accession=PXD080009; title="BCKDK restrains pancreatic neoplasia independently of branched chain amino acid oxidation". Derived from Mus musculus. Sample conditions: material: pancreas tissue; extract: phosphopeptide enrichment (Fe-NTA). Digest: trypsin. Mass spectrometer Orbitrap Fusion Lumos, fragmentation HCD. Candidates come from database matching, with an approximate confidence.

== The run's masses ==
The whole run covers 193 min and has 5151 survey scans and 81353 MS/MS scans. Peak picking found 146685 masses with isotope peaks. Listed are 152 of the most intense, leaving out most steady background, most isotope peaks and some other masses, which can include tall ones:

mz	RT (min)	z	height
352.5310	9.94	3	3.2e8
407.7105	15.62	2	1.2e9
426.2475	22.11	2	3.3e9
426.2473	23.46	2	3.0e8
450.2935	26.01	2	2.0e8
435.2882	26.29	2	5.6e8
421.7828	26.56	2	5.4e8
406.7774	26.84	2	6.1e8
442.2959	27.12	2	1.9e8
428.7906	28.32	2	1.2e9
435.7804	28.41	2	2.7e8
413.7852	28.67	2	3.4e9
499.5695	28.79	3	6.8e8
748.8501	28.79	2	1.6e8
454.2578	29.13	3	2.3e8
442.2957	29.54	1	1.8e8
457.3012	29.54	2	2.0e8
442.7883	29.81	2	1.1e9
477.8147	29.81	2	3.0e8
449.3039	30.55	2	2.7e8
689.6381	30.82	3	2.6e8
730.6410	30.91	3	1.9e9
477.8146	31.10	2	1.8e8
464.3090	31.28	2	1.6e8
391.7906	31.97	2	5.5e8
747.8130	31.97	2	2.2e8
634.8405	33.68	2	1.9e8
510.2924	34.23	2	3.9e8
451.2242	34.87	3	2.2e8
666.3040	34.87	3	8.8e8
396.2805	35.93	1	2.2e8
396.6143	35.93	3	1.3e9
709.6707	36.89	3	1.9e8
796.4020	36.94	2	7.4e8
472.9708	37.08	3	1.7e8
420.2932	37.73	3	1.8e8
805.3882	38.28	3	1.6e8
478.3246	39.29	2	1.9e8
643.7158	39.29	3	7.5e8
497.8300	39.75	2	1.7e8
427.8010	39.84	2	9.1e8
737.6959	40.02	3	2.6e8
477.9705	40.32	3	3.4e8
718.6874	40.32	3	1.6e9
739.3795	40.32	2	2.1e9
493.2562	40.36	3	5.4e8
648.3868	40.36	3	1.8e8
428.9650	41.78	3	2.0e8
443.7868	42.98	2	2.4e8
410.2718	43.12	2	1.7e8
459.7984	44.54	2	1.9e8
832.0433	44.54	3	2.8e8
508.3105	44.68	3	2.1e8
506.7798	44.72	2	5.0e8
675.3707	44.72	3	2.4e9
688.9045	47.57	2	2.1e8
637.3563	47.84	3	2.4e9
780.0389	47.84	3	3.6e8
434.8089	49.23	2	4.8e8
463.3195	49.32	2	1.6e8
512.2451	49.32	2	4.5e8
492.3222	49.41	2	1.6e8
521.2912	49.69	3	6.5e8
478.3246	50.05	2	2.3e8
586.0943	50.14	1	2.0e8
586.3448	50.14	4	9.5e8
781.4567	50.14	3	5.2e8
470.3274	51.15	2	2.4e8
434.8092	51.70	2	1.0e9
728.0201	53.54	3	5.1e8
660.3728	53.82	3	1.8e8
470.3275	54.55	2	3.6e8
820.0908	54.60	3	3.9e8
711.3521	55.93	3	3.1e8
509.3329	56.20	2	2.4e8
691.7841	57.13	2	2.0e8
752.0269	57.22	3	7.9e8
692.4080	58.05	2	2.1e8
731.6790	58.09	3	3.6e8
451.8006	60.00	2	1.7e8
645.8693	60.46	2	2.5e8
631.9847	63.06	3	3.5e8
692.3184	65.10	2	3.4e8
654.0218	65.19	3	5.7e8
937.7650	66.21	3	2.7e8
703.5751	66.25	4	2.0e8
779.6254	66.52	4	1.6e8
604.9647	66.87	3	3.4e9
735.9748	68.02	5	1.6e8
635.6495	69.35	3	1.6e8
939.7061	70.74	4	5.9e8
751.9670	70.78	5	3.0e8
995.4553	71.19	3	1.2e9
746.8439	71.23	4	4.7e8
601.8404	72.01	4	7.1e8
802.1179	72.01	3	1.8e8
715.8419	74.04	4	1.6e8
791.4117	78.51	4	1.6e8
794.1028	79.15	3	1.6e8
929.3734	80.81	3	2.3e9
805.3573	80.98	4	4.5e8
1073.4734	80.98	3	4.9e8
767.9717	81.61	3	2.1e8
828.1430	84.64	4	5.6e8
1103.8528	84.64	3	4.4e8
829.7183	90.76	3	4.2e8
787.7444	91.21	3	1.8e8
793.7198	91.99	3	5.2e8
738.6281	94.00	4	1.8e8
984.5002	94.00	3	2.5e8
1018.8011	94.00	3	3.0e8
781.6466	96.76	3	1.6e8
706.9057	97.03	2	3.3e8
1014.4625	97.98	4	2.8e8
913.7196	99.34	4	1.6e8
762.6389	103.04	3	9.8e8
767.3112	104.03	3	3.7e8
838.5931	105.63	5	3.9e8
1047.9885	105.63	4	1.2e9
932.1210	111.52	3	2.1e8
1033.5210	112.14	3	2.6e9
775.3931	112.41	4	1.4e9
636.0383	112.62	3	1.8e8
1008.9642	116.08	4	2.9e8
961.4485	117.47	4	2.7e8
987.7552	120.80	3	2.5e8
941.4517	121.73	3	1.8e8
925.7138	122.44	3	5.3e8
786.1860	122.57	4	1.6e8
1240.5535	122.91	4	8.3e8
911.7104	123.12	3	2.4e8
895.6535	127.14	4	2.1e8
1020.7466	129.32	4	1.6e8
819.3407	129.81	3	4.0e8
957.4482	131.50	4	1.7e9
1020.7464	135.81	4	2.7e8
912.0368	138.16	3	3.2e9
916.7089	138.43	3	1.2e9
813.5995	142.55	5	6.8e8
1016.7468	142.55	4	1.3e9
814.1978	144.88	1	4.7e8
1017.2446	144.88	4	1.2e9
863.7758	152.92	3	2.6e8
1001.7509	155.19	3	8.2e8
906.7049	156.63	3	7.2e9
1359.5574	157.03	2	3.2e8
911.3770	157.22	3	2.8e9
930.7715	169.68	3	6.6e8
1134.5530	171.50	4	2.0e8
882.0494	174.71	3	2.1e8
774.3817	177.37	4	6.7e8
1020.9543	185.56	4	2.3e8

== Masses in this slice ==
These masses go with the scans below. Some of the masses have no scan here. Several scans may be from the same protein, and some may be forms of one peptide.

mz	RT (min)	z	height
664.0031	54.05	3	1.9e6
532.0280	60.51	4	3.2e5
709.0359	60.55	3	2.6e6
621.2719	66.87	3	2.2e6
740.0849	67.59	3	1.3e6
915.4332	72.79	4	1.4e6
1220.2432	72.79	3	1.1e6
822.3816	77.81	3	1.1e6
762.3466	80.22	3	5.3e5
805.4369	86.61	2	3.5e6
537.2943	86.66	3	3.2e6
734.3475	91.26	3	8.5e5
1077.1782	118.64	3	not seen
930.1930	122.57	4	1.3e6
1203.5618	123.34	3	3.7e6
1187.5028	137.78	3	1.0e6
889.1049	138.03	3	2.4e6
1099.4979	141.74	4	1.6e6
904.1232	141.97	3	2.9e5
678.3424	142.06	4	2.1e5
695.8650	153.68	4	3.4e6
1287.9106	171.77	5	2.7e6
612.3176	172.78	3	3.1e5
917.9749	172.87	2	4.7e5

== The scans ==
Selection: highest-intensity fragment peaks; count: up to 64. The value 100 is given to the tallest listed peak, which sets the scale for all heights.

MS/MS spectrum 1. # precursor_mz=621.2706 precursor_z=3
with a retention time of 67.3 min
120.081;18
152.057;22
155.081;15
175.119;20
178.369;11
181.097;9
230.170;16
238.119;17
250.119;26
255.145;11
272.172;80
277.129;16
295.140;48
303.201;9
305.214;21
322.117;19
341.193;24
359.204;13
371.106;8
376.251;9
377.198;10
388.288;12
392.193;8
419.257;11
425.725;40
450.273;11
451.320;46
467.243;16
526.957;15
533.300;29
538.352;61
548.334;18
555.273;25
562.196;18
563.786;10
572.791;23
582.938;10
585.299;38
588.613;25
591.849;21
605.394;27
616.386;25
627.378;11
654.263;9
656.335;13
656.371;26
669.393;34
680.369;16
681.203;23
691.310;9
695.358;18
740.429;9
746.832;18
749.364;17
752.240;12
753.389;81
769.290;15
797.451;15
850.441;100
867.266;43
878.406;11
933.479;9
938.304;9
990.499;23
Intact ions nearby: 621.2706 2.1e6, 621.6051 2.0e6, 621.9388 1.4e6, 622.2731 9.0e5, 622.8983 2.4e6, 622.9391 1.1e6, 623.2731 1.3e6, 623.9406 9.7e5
Putative peptide: (tmtpro)-NNGYYC(cam)Y(ph)RDPR
Assignment confidence: favoured, 70%
Also possible: (tmtpro)-NNGYY(ph)C(cam)YRDPR (outside chance, 25%)
Fragment assignments for the first candidate:
mz,ion
175.119,y1
255.145,y2-NH3
272.172,y2
305.214,tag ion
419.257,b1
533.300,b2
588.613,precursor-H3PO4+++
753.389,b4

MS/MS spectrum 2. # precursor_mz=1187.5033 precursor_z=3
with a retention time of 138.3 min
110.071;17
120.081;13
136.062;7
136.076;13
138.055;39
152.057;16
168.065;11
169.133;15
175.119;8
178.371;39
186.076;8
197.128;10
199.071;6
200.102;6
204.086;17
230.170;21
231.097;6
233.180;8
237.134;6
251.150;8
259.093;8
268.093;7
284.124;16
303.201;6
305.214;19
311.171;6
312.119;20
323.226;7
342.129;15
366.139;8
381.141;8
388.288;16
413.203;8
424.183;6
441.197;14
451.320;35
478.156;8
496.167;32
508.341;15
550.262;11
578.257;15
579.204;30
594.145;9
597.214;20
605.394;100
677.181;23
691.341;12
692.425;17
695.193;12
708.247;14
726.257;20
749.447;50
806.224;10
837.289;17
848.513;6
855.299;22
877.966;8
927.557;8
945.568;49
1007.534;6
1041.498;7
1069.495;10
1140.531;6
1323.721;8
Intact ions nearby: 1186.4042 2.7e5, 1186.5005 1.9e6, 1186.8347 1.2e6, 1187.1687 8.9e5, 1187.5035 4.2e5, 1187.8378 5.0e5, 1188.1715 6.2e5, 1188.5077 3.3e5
Putative peptide: (ac)-AS(ph)ES(ph)DTEEFYDAPEDVHLGTGYPVGSPGK(tmtpro)
Assignment confidence: favoured, 65%
Also possible: (ac)-AS(ph)ESDT(ph)EEFYDAPEDVHLGTGYPVGSPGK(tmtpro) (outside chance, 15%); (ac)-ASES(ph)DT(ph)EEFYDAPEDVHLGTGYPVGSPGK(tmtpro) (outside chance, 5%); none of these (outside chance, 15%)
Fragment assignments for the first candidate:
mz,ion
110.071,immonium H
120.081,immonium F
136.076,immonium Y
284.124,int DAP
303.201,y3++
305.214,tag ion
312.119,b3-H3PO4
342.129,int PED
441.197,int PEDV
451.320,y1
508.341,y2
578.257,int PEDVH
594.145,b5-H3PO4
605.394,y3
691.341,int PEDVHL
692.425,y4
695.193,b6-H3PO4
749.447,y5
848.513,y6
927.557,y7-H2O
945.568,y7
1007.534,y17++
1323.721,y11

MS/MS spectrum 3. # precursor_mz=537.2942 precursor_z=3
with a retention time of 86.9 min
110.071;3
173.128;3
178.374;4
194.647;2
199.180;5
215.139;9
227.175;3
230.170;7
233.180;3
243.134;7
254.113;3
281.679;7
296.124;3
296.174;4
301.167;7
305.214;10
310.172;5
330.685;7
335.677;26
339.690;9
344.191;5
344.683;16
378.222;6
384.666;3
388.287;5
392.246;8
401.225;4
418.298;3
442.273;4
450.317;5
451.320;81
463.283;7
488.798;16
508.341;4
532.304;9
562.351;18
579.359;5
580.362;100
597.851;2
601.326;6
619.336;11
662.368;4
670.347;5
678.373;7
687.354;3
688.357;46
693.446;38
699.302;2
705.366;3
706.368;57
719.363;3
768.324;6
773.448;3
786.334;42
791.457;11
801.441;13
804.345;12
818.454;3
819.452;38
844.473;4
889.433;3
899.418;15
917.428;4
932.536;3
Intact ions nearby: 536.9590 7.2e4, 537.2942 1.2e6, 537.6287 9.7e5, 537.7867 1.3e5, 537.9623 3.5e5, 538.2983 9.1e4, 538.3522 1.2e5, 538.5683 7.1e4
Putative peptide: (tmtpro)-SAS(ph)SSLLEK(tmtpro)
Assignment confidence: probable, 90%
Also possible: (tmtpro)-SASS(ph)SLLEK(tmtpro) (outside chance, 10%)
Fragment assignments for the first candidate:
mz,ion
199.180,int LL-CO
215.139,int LE-CO
227.175,int LL
243.134,int LE
281.679,y2-H2O++
305.214,tag ion
392.246,b1
451.320,y1
463.283,b2
532.304,b3-H3PO4
562.351,y2-H2O
580.362,y2
619.336,b4-H3PO4
693.446,y3
699.302,b4-H2O
706.368,b5-H3PO4
786.334,b5-H2O
804.345,b5
819.452,b6-H3PO4
889.433,a6
899.418,b6-H2O
917.428,b6
932.536,b7-H3PO4

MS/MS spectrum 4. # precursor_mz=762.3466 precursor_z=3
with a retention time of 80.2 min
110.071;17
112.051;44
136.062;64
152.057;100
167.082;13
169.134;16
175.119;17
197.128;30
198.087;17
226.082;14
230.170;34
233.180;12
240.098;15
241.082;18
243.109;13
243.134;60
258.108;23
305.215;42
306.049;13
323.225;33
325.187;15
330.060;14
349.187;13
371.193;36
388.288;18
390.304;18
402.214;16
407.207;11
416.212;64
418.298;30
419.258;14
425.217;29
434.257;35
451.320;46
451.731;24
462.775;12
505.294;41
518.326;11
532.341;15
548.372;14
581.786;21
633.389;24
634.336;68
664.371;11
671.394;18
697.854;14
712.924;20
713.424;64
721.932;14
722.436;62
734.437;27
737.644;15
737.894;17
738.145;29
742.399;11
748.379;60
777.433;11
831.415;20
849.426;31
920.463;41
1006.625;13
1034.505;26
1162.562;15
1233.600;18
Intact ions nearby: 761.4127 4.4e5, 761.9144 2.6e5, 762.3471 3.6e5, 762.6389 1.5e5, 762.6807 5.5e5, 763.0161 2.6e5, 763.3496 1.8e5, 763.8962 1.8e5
Putative peptide: (tmtpro)-EAENTANQAGNES(ph)PVQEL
Assignment confidence: secure, 99%
Fragment assignments:
mz,ion
243.109,int AGN
243.134,y2-H2O
305.215,tag ion
325.187,int PVQ
371.193,y3-H2O
434.257,b1
505.294,b2
634.336,b3
748.379,b4
831.415,b5-H2O
849.426,b5
920.463,b6
1034.505,b7
1162.562,b8
1233.600,b9

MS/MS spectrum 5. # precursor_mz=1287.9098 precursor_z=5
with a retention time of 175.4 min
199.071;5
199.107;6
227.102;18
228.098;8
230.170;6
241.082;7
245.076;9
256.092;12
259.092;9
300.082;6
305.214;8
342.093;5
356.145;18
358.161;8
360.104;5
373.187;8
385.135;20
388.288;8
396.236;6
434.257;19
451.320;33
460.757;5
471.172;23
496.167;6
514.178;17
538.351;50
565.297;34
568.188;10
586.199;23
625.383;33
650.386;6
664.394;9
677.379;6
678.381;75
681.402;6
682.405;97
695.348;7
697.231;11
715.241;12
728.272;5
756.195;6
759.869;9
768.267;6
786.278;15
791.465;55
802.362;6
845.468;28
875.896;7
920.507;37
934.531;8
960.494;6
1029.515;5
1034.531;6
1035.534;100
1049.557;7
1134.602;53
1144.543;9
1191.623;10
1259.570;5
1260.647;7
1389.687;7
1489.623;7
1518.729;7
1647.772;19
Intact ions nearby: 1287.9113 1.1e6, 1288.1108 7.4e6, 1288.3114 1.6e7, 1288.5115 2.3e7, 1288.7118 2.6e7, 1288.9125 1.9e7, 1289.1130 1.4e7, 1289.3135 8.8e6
Putative peptide: unassigned

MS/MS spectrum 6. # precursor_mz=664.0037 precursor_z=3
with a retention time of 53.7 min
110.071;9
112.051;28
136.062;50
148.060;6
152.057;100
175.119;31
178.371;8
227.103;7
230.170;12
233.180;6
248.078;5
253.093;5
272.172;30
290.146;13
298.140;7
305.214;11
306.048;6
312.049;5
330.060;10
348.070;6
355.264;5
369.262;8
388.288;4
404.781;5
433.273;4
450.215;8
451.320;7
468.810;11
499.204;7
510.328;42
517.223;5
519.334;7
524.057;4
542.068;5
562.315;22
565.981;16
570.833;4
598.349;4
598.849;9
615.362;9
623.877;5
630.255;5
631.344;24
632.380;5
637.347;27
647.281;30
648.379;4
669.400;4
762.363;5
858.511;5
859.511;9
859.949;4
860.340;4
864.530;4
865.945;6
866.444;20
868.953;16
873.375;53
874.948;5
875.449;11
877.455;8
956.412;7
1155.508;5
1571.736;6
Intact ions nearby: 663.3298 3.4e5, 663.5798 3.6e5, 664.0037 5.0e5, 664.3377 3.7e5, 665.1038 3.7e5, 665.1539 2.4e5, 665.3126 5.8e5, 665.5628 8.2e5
Putative peptide: (tmtpro)-K(tmtpro)AQT(ph)PEPMEDR
Assignment confidence: secure, 99%
Fragment assignments:
mz,ion
175.119,y1
290.146,y2
305.214,tag ion
369.262,b1++
404.781,b2++
468.810,b3++
510.328,b4-H3PO4++
630.255,y5-NH3
631.344,precursor-H3PO4+++
647.281,y5
873.375,y7
956.412,y8-H3PO4
1155.508,y10-H3PO4

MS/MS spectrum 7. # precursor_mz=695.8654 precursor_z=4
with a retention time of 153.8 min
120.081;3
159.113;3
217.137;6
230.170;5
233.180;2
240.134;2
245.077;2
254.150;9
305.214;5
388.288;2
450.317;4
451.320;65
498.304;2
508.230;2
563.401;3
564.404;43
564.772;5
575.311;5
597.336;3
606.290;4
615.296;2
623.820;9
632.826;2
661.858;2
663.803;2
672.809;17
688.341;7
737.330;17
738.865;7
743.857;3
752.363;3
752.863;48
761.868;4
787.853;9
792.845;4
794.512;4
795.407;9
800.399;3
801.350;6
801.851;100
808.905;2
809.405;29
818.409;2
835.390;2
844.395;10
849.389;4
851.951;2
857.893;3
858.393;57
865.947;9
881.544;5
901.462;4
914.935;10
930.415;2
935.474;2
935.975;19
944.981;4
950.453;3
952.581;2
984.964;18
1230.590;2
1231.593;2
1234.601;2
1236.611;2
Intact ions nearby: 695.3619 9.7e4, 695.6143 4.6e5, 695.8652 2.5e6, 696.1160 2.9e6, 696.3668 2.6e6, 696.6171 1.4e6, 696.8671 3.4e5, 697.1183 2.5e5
Putative peptide: (tmtpro)-S(ph)NSGRELTDEEILASVMIK(tmtpro)
Assignment confidence: favoured, 65%
Also possible: (tmtpro)-SNS(ph)GRELTDEEILASVMIK(tmtpro) (outside chance, 35%)
Fragment assignments for the first candidate:
mz,ion
245.077,int DE
305.214,tag ion
451.320,y1
508.230,b6++
564.404,y2
564.772,b7++
575.311,b3-H3PO4
606.290,b8-H2O++
615.296,b8++
623.820,b9-H3PO4++
663.803,b9-H2O++
672.809,b9++
688.341,b10-H3PO4++
737.330,b10++
752.863,b11-H3PO4++
792.845,b11-H2O++
794.512,y4
801.851,b11++
809.405,b12-H3PO4++
849.389,b12-H2O++
858.393,b12++
865.947,b13-H3PO4++
881.544,y5
901.462,b14-H3PO4++
914.935,b13++
944.981,b15-H3PO4++
950.453,b14++
952.581,y6
984.964,b15-H2O++

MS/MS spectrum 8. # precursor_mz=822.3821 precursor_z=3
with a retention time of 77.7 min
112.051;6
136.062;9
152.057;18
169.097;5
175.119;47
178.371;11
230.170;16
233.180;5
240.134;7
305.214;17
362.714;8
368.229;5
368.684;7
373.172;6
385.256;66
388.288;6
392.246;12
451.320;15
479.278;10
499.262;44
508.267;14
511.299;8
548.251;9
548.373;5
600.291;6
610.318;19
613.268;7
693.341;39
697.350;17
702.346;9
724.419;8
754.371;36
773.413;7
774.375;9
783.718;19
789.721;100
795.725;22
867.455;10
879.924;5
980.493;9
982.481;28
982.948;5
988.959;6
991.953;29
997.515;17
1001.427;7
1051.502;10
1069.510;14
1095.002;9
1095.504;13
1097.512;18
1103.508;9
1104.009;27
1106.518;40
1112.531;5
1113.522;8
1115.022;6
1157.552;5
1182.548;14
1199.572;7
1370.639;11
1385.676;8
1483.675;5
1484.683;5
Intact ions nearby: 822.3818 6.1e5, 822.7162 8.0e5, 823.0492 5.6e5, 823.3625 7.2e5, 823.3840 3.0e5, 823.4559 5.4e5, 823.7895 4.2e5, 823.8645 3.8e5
Putative peptide: (tmtpro)-SSMSGLDSVSDSGEGRGS(ph)PLR
Assignment confidence: secure, 99%
Fragment assignments:
mz,ion
175.119,y1
305.214,tag ion
362.714,y7-H3PO4++
368.229,y3-NH3
373.172,int SGLD
385.256,y3
392.246,b1
479.278,b2
499.262,y10-H3PO4++
511.299,y5-H3PO4
548.251,y10++
600.291,y12-H3PO4++
610.318,b3
693.341,y14-H3PO4++
697.350,b4
724.419,y7-H3PO4
754.371,b5
789.721,precursor-H3PO4+++
867.455,b6
982.481,b7
991.953,b18-H3PO4++
997.515,y10-H3PO4
1051.502,b8-H2O
1069.510,b8
1199.572,y12-H3PO4
1370.639,b11
1385.676,y14-H3PO4

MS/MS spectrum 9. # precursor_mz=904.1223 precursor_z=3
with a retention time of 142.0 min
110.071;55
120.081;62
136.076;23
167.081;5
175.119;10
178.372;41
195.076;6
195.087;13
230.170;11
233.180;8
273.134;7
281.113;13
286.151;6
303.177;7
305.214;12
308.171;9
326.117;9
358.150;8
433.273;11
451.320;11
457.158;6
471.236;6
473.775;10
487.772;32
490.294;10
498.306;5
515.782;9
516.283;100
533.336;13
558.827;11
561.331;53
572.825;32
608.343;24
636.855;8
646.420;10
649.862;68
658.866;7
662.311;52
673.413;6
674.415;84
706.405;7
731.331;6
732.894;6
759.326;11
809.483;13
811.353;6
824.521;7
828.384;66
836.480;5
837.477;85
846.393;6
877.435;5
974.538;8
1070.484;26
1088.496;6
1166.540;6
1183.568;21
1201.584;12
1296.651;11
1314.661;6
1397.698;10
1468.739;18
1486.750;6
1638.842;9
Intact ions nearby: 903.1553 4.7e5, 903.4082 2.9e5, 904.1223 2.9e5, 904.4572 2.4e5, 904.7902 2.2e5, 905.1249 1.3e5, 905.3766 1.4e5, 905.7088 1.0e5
Putative peptide: (tmtpro)-QGAIYHGLATLLNQPS(ph)PMMQR
Assignment confidence: probable, 95%
Fragment assignments:
mz,ion
110.071,immonium H
136.076,immonium Y
175.119,y1
195.087,int HG
286.151,y2-NH3
303.177,y2
305.214,tag ion
308.171,int HGL
358.150,int YHG
433.273,b1
471.236,int IYHG
487.772,b6++
490.294,b2
516.283,b7++
533.336,a3
561.331,b3
572.825,b8++
608.343,b9++
646.420,a4
649.862,b10-H2O++
658.866,b10++
662.311,y5
674.415,b4
706.405,b11-H2O++
731.331,y6-H3PO4
809.483,a5
828.384,y7-H3PO4
837.477,b5
974.538,b6
1070.484,y9-H3PO4
1183.568,y10-H3PO4
1296.651,y11-H3PO4
1397.698,y12-H3PO4
1468.739,y13-H3PO4
1638.842,y15-H3PO4

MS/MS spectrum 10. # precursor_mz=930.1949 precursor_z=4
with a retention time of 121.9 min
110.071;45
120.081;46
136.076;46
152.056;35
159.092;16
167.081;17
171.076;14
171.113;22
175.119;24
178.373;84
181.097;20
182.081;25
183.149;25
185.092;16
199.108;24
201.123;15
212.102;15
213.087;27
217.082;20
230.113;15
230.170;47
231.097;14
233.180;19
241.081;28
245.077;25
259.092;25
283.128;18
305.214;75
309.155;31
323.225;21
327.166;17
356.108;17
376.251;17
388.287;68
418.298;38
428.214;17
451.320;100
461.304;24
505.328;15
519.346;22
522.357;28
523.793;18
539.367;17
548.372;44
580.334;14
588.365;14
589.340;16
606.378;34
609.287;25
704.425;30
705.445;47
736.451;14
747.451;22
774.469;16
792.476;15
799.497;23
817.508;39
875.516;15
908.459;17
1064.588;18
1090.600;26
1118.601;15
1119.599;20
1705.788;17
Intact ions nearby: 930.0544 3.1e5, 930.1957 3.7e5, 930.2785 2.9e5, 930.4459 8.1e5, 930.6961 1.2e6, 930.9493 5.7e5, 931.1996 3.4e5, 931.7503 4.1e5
Putative peptide: (tmtpro)-ITSVSTGNLC(cam)TEEQS(ph)PPPRPEAYPIPTQTY
Assignment confidence: uncertain, 50%
Also possible: (tmtpro)-ITSVSTGNLC(cam)TEEQSPPPRPEAY(ph)PIPTQTY (outside chance, 30%); (tmtpro)-ITSVSTGNLC(cam)T(ph)EEQSPPPRPEAYPIPTQTY (outside chance, 5%); none of these (outside chance, 15%)
Fragment assignments for the first candidate:
mz,ion
136.076,immonium Y
182.081,y1
283.128,y2
305.214,tag ion
418.298,b1
519.346,b2
588.365,b3-H2O
606.378,b3
609.287,y5
705.445,b4
774.469,b5-H2O
792.476,b5
875.516,b6-H2O
1064.588,b8

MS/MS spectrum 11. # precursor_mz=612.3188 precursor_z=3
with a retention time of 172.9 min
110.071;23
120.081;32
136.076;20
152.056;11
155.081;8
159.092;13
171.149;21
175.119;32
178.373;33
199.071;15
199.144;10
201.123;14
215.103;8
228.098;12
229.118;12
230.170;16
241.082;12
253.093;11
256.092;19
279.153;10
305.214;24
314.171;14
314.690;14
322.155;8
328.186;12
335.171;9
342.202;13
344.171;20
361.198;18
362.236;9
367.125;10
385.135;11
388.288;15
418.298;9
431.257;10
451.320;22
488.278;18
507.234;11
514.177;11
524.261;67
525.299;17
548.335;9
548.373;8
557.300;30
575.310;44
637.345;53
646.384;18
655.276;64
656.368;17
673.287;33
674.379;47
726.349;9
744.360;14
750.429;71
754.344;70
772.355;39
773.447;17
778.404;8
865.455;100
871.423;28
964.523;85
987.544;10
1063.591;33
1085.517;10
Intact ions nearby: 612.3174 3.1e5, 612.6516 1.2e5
Putative peptide: (tmtpro)-GS(ph)GSVVVDLLYWR
Assignment confidence: secure, 99%
Fragment assignments:
mz,ion
136.076,immonium Y
159.092,immonium W
171.149,int VV-CO
175.119,y1
199.144,int VV
201.123,int DL-CO
215.103,int VD
229.118,int DL
305.214,tag ion
314.171,int VVD
328.186,int VDL
342.202,int DLL
344.171,y2-NH3
361.198,y2
362.236,b1
431.257,b2-H3PO4
488.278,b3-H3PO4
507.234,y3-NH3
524.261,y3
575.310,b4-H3PO4
637.345,y4
655.276,b4-H2O
673.287,b4
674.379,b5-H3PO4
744.360,a5
750.429,y5
754.344,b5-H2O
772.355,b5
773.447,b6-H3PO4
865.455,y6
871.423,b6
964.523,y7
987.544,b8-H3PO4
1063.591,y8
1085.517,b8

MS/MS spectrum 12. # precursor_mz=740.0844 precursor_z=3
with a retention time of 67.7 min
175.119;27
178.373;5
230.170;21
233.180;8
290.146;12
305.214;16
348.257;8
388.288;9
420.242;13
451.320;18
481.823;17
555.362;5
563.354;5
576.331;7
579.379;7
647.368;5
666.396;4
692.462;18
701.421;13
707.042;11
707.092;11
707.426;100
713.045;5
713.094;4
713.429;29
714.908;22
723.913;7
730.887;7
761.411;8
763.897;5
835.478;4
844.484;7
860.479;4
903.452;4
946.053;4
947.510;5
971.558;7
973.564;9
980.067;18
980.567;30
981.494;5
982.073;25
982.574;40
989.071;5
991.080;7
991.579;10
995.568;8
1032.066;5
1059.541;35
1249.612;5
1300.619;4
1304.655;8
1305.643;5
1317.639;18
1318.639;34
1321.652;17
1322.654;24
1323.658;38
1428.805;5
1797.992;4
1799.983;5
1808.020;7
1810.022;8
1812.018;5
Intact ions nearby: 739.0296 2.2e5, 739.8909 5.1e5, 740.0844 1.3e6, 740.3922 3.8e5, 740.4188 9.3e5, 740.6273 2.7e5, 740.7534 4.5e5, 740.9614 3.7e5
Putative peptide: (tmtpro)-RK(tmtpro)S(ph)YTSDLQK(tmtpro)
Assignment confidence: secure, 99%
Fragment assignments:
mz,ion
305.214,tag ion
451.320,y1
481.823,b3-H3PO4++
563.354,b4-H3PO4++
579.379,y2
692.462,y3
707.426,precursor-H3PO4+++
714.908,b7-H3PO4++
763.897,b7++
835.478,b9-H3PO4++
995.568,y6
1428.805,b7-H3PO4
Probably mixed in: (tmtpro)-DGVANVSIEDR (2+), giving y1 175.119, y2 290.146, b3 576.331, b4 647.368, b5 761.411, b6 860.479, y8 903.452, b7 947.510, y10 1059.541

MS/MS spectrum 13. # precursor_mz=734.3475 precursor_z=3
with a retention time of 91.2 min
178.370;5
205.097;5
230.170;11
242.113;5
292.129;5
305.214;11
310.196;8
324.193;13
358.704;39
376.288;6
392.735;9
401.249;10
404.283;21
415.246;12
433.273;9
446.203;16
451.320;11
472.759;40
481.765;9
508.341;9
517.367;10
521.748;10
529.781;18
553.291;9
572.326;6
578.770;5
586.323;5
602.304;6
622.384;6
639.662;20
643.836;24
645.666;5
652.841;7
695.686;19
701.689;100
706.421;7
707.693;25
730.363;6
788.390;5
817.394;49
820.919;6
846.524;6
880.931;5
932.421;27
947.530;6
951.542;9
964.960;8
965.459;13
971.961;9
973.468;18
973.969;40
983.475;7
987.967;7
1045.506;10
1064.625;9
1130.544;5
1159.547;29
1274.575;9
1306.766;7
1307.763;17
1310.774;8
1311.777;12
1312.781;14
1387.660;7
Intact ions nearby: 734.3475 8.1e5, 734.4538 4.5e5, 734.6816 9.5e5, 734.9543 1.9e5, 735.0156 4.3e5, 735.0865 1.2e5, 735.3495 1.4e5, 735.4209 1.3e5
Putative peptide: (tmtpro)-RGES(ph)LDNLDSQRPGSW
Assignment confidence: secure, 99%
Fragment assignments:
mz,ion
205.097,y1
242.113,int PGS
292.129,y2
305.214,tag ion
324.193,b3++
358.704,b4-H3PO4++
415.246,b5-H3PO4++
446.203,y4
472.759,b6-H3PO4++
521.748,b6++
529.781,b7-H3PO4++
578.770,b7++
586.323,b8-H3PO4++
602.304,y5
643.836,b9-H3PO4++
701.689,precursor-H3PO4+++
730.363,y6
817.394,y7
932.421,y8
1045.506,y9
1159.547,y10
1274.575,y11
1387.660,y12

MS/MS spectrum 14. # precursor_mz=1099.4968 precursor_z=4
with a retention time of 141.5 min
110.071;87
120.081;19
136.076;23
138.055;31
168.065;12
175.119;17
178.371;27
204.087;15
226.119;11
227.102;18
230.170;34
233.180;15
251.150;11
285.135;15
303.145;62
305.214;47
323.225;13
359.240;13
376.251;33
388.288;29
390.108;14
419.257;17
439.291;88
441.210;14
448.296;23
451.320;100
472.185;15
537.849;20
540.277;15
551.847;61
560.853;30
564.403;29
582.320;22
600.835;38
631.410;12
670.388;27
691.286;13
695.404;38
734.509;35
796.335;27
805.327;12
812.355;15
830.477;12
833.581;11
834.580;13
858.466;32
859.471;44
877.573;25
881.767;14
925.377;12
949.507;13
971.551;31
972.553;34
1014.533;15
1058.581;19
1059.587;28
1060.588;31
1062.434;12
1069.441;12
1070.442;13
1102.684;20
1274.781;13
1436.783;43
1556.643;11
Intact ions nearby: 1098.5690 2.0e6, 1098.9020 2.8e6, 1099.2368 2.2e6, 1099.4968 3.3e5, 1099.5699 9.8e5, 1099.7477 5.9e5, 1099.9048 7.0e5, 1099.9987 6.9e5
Putative peptide: (tmtpro)-AK(tmtpro)S(ph)PQPPVEEEDEHFDDTVVC(cam)LDTYNC(cam)DLHF
Assignment confidence: probable, 90%
Fragment assignments:
mz,ion
110.071,immonium H
120.081,immonium F
136.076,immonium Y
285.135,y2-H2O
303.145,y2
305.214,tag ion
376.251,b1
390.108,int NC(cam)D
439.291,b3-H3PO4++
551.847,b5-H3PO4++
600.835,b5++
691.286,y5
805.327,y6
877.573,b3-H3PO4
949.507,b12-H3PO4++
1069.441,y8
1070.442,y8 isotope
1102.684,b5-H3PO4
1556.643,y12

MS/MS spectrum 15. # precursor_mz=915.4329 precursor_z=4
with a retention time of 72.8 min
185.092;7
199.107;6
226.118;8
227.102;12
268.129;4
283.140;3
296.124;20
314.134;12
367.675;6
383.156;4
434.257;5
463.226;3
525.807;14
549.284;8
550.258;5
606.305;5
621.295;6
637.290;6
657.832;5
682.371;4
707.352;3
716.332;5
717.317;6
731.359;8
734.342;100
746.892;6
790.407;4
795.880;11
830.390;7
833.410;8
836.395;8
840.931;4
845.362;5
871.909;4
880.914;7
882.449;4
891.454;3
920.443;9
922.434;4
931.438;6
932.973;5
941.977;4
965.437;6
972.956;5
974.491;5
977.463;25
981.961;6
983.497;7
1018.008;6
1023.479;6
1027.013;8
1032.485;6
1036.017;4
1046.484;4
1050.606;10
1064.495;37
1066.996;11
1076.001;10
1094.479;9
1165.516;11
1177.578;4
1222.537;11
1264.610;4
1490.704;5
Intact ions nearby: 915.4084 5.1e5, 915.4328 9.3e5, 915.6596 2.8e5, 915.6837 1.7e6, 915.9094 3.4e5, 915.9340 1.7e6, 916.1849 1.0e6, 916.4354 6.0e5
Putative peptide: (tmtpro)-EDK(tmtpro)S(ph)PSEESTTTTSPESISGSVPSSGSSGR
Assignment confidence: secure, 98%
Fragment assignments:
mz,ion
185.092,int PS
199.107,int PE-CO
227.102,int PE
296.124,int PSE-H2O
314.134,int PSE
367.675,y8++
434.257,b1
463.226,y5
525.807,b4-H3PO4++
549.284,b2
550.258,y6
637.290,y7
657.832,b6-H2O++
682.371,b7-H3PO4++
716.332,y8-H2O
717.317,y8-NH3
731.359,b7++
734.342,y8
746.892,b8-H3PO4++
790.407,b9-H3PO4++
795.880,b8++
830.390,b9-H2O++
833.410,y9
840.931,b10-H3PO4++
880.914,b10-H2O++
891.454,b11-H3PO4++
920.443,y10
931.438,b11-H2O++
941.977,b12-H3PO4++
977.463,y11
981.961,b12-H2O++
1032.485,b13-H2O++
1036.017,b14-H3PO4++
1046.484,y12-H2O
1050.606,b4-H3PO4
1064.495,y12
1076.001,b14-H2O++
1177.578,y13
1264.610,y14
1490.704,y16

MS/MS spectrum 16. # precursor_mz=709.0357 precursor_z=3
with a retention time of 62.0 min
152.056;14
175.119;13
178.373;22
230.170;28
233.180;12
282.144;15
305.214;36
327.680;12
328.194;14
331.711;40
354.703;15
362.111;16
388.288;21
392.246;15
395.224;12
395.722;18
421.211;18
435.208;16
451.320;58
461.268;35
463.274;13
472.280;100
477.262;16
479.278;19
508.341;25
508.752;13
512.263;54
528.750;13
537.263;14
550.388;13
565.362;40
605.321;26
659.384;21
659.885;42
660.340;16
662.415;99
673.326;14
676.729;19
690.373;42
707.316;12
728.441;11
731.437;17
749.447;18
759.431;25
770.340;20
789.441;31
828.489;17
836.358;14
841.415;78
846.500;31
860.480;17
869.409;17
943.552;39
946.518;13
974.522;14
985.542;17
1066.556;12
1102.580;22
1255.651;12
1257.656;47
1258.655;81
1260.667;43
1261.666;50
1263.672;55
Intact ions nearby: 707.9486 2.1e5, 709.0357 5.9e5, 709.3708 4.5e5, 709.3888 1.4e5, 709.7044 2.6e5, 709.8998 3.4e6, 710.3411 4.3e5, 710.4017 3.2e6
Putative peptide: (tmtpro)-SSPNVANQPPS(ph)PGGK(tmtpro)
Assignment confidence: secure, 99%
Fragment assignments:
mz,ion
305.214,tag ion
331.711,y4++
362.111,int PPS(ph)
392.246,b1
451.320,y1
461.268,b2-H2O
463.274,y7-H3PO4++
479.278,b2
508.341,y2
512.263,y7++
565.362,y3
662.415,y4
690.373,b4
731.437,y5-H3PO4
789.441,b5
828.489,y6-H3PO4
860.480,b6
974.522,b7
1102.580,b8

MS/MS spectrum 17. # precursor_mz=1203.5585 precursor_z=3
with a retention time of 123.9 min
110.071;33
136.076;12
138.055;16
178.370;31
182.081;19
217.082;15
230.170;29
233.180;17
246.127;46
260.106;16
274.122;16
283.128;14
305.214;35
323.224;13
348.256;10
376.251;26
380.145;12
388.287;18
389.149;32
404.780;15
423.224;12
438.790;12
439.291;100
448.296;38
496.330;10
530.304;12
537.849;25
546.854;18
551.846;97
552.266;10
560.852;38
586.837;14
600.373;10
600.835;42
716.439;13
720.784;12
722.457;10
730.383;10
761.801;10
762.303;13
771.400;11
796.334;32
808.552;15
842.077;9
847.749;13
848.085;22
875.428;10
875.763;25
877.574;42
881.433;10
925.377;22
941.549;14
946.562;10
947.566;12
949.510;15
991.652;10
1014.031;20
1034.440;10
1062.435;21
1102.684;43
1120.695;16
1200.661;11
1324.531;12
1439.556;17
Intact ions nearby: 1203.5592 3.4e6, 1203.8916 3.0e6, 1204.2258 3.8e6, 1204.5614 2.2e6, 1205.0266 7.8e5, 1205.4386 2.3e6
Compared with scan 14, the neutral mass is about 786.30 Da lighter. Shared peaks include that scan's b1 and b5++. Shifted by that mass: scan 14's y8 to 283.128 (y2 here).
Putative peptide: (tmtpro)-AK(tmtpro)S(ph)PQPPVEEEDEHFDDTVVC(cam)LDTY
Assignment confidence: probable, 90%
Fragment assignments:
mz,ion
110.071,immonium H
136.076,immonium Y
182.081,y1
217.082,int DT
246.127,int C(cam)L-CO
260.106,int VC(cam)
274.122,int C(cam)L
283.128,y2
305.214,tag ion
348.256,a1
376.251,b1
380.145,y3-H2O
389.149,int C(cam)LD
404.780,b2++
423.224,int PPVE
439.291,b3-H3PO4++
551.846,b5-H3PO4++
552.266,int PPVEE
600.373,b6-H3PO4++
600.835,b5++
808.552,b2
877.574,b3-H3PO4
949.510,b12-H3PO4++
1014.031,b13-H3PO4++
1102.684,b5-H3PO4
1200.661,b5

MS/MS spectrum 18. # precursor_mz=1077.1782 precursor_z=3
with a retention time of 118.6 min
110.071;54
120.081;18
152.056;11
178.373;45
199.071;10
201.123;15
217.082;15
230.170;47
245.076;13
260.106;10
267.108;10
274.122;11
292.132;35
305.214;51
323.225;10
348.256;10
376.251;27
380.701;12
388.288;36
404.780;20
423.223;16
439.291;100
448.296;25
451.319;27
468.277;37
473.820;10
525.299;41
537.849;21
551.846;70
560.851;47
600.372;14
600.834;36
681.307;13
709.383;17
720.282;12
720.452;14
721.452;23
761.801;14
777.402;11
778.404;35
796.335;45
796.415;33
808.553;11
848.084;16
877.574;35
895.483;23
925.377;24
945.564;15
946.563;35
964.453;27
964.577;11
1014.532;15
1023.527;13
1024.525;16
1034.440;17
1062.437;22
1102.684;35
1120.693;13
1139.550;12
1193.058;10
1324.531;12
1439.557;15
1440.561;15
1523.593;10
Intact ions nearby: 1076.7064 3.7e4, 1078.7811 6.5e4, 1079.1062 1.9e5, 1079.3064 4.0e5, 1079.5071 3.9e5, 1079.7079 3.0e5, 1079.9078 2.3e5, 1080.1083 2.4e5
Compared with scan 17, the neutral mass is about 379.14 Da lighter. Shared peaks include scan 17's b1, b2, b2++ and b5++.
Putative peptide: (tmtpro)-AK(tmtpro)S(ph)PQPPVEEEDEHFDDTVVC(cam)L
Assignment confidence: favoured, 75%
Also possible: none of these (outside chance, 25%)
Fragment assignments:
mz,ion
110.071,immonium H
120.081,immonium F
274.122,y2-H2O
292.132,y2
305.214,tag ion
348.256,a1
376.251,b1
404.780,b2++
423.223,int PPVE
439.291,b3-H3PO4++
551.846,b5-H3PO4++
600.372,b6-H3PO4++
600.834,b5++
681.307,int PPVEEE
808.553,b2
877.574,b3-H3PO4
1102.684,b5-H3PO4

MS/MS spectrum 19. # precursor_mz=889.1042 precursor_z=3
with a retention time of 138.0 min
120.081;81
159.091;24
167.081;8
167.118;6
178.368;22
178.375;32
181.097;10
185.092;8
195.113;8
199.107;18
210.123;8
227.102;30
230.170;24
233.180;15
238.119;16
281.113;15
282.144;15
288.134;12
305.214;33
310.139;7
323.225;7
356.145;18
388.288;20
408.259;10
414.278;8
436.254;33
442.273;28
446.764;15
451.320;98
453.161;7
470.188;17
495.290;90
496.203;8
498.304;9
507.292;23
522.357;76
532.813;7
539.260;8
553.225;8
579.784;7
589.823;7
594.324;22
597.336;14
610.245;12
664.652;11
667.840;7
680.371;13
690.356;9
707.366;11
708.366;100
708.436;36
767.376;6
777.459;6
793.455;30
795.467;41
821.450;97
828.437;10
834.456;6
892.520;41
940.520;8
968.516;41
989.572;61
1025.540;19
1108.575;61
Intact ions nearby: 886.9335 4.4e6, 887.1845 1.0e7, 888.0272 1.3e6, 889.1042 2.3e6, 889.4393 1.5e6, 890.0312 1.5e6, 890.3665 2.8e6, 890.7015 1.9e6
Putative peptide: unknown

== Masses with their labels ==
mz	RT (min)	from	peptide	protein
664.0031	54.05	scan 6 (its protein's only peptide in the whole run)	(tmtpro)-K(tmtpro)AQT(ph)PEPMEDR	Ccdc9b (rests on one peptide)
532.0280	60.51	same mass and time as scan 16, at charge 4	(tmtpro)-SSPNVANQPPS(ph)PGGK(tmtpro)	Afdn
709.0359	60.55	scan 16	(tmtpro)-SSPNVANQPPS(ph)PGGK(tmtpro)	Afdn
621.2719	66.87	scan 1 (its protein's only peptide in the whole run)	(tmtpro)-NNGYYC(cam)Y(ph)RDPR (site uncertain)	Int (I6LEP2) (rests on one peptide)
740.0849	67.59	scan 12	(tmtpro)-RK(tmtpro)S(ph)YTSDLQK(tmtpro)	Lmo7
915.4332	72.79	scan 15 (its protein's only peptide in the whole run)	(tmtpro)-EDK(tmtpro)S(ph)PSEESTTTTSPESISGSVPSSGSSGR	Rad23a (rests on one peptide)
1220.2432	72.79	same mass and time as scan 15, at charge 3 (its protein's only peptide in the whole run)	(tmtpro)-EDK(tmtpro)S(ph)PSEESTTTTSPESISGSVPSSGSSGR	Rad23a (rests on one peptide)
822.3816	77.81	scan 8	(tmtpro)-SSMSGLDSVSDSGEGRGS(ph)PLR	Lmo7
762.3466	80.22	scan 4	(tmtpro)-EAENTANQAGNES(ph)PVQEL	Wdr44
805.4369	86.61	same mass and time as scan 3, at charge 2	(tmtpro)-SAS(ph)SSLLEK(tmtpro) (site uncertain)	Ppp1r12c
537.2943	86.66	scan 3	(tmtpro)-SAS(ph)SSLLEK(tmtpro) (site uncertain)	Ppp1r12c
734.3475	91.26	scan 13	(tmtpro)-RGES(ph)LDNLDSQRPGSW	Lmo7
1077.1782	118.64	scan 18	(tmtpro)-AK(tmtpro)S(ph)PQPPVEEEDEHFDDTVVC(cam)L (uncertain)	Hnrnpu, if the peptide is right
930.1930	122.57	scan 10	(tmtpro)-ITSVSTGNLC(cam)TEEQS(ph)PPPRPEAYPIPTQTY (site uncertain)	Afdn
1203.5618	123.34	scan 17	(tmtpro)-AK(tmtpro)S(ph)PQPPVEEEDEHFDDTVVC(cam)LDTY	Hnrnpu
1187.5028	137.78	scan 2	(ac)-AS(ph)ES(ph)DTEEFYDAPEDVHLGTGYPVGSPGK(tmtpro) (site uncertain)	Wdr44
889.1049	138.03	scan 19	not assigned	-
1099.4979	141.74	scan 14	(tmtpro)-AK(tmtpro)S(ph)PQPPVEEEDEHFDDTVVC(cam)LDTYNC(cam)DLHF	Hnrnpu
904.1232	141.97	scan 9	(tmtpro)-QGAIYHGLATLLNQPS(ph)PMMQR	Afdn
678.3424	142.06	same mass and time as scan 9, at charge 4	(tmtpro)-QGAIYHGLATLLNQPS(ph)PMMQR	Afdn
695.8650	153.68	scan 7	(tmtpro)-S(ph)NSGRELTDEEILASVMIK(tmtpro) (site uncertain)	Wdr44
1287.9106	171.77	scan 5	not assigned	-
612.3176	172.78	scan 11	(tmtpro)-GS(ph)GSVVVDLLYWR	Rtn4
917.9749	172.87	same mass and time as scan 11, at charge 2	(tmtpro)-GS(ph)GSVVVDLLYWR	Rtn4

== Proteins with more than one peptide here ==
- Scans 2, 4 and 7: 3 peptides of WD repeat-containing protein 44 (Wdr44, Q6NVE8). These scans cover residues 2-30, 38-55 and 344-362 of its 915 residues.
- Scans 8, 12 and 13: 3 peptides of LIM domain only 7 (Lmo7, A0AAQ4VMW3). These scans cover residues 697-706, 1003-1023 and 1544-1559 of its 1713 residues.
- Scans 9, 10 and 16: 3 peptides of Afadin (Afdn, Q9QZQ1). These scans cover residues 1092-1112, 1172-1186 and 1197-1226 of its 1820 residues.
- Scans 14 and 17: 2 peptides of Heterogeneous nuclear ribonucleoprotein U (Hnrnpu, Q8VEK3). These scans cover residues 245-275 of its 800 residues. Scan 18 may belong here too.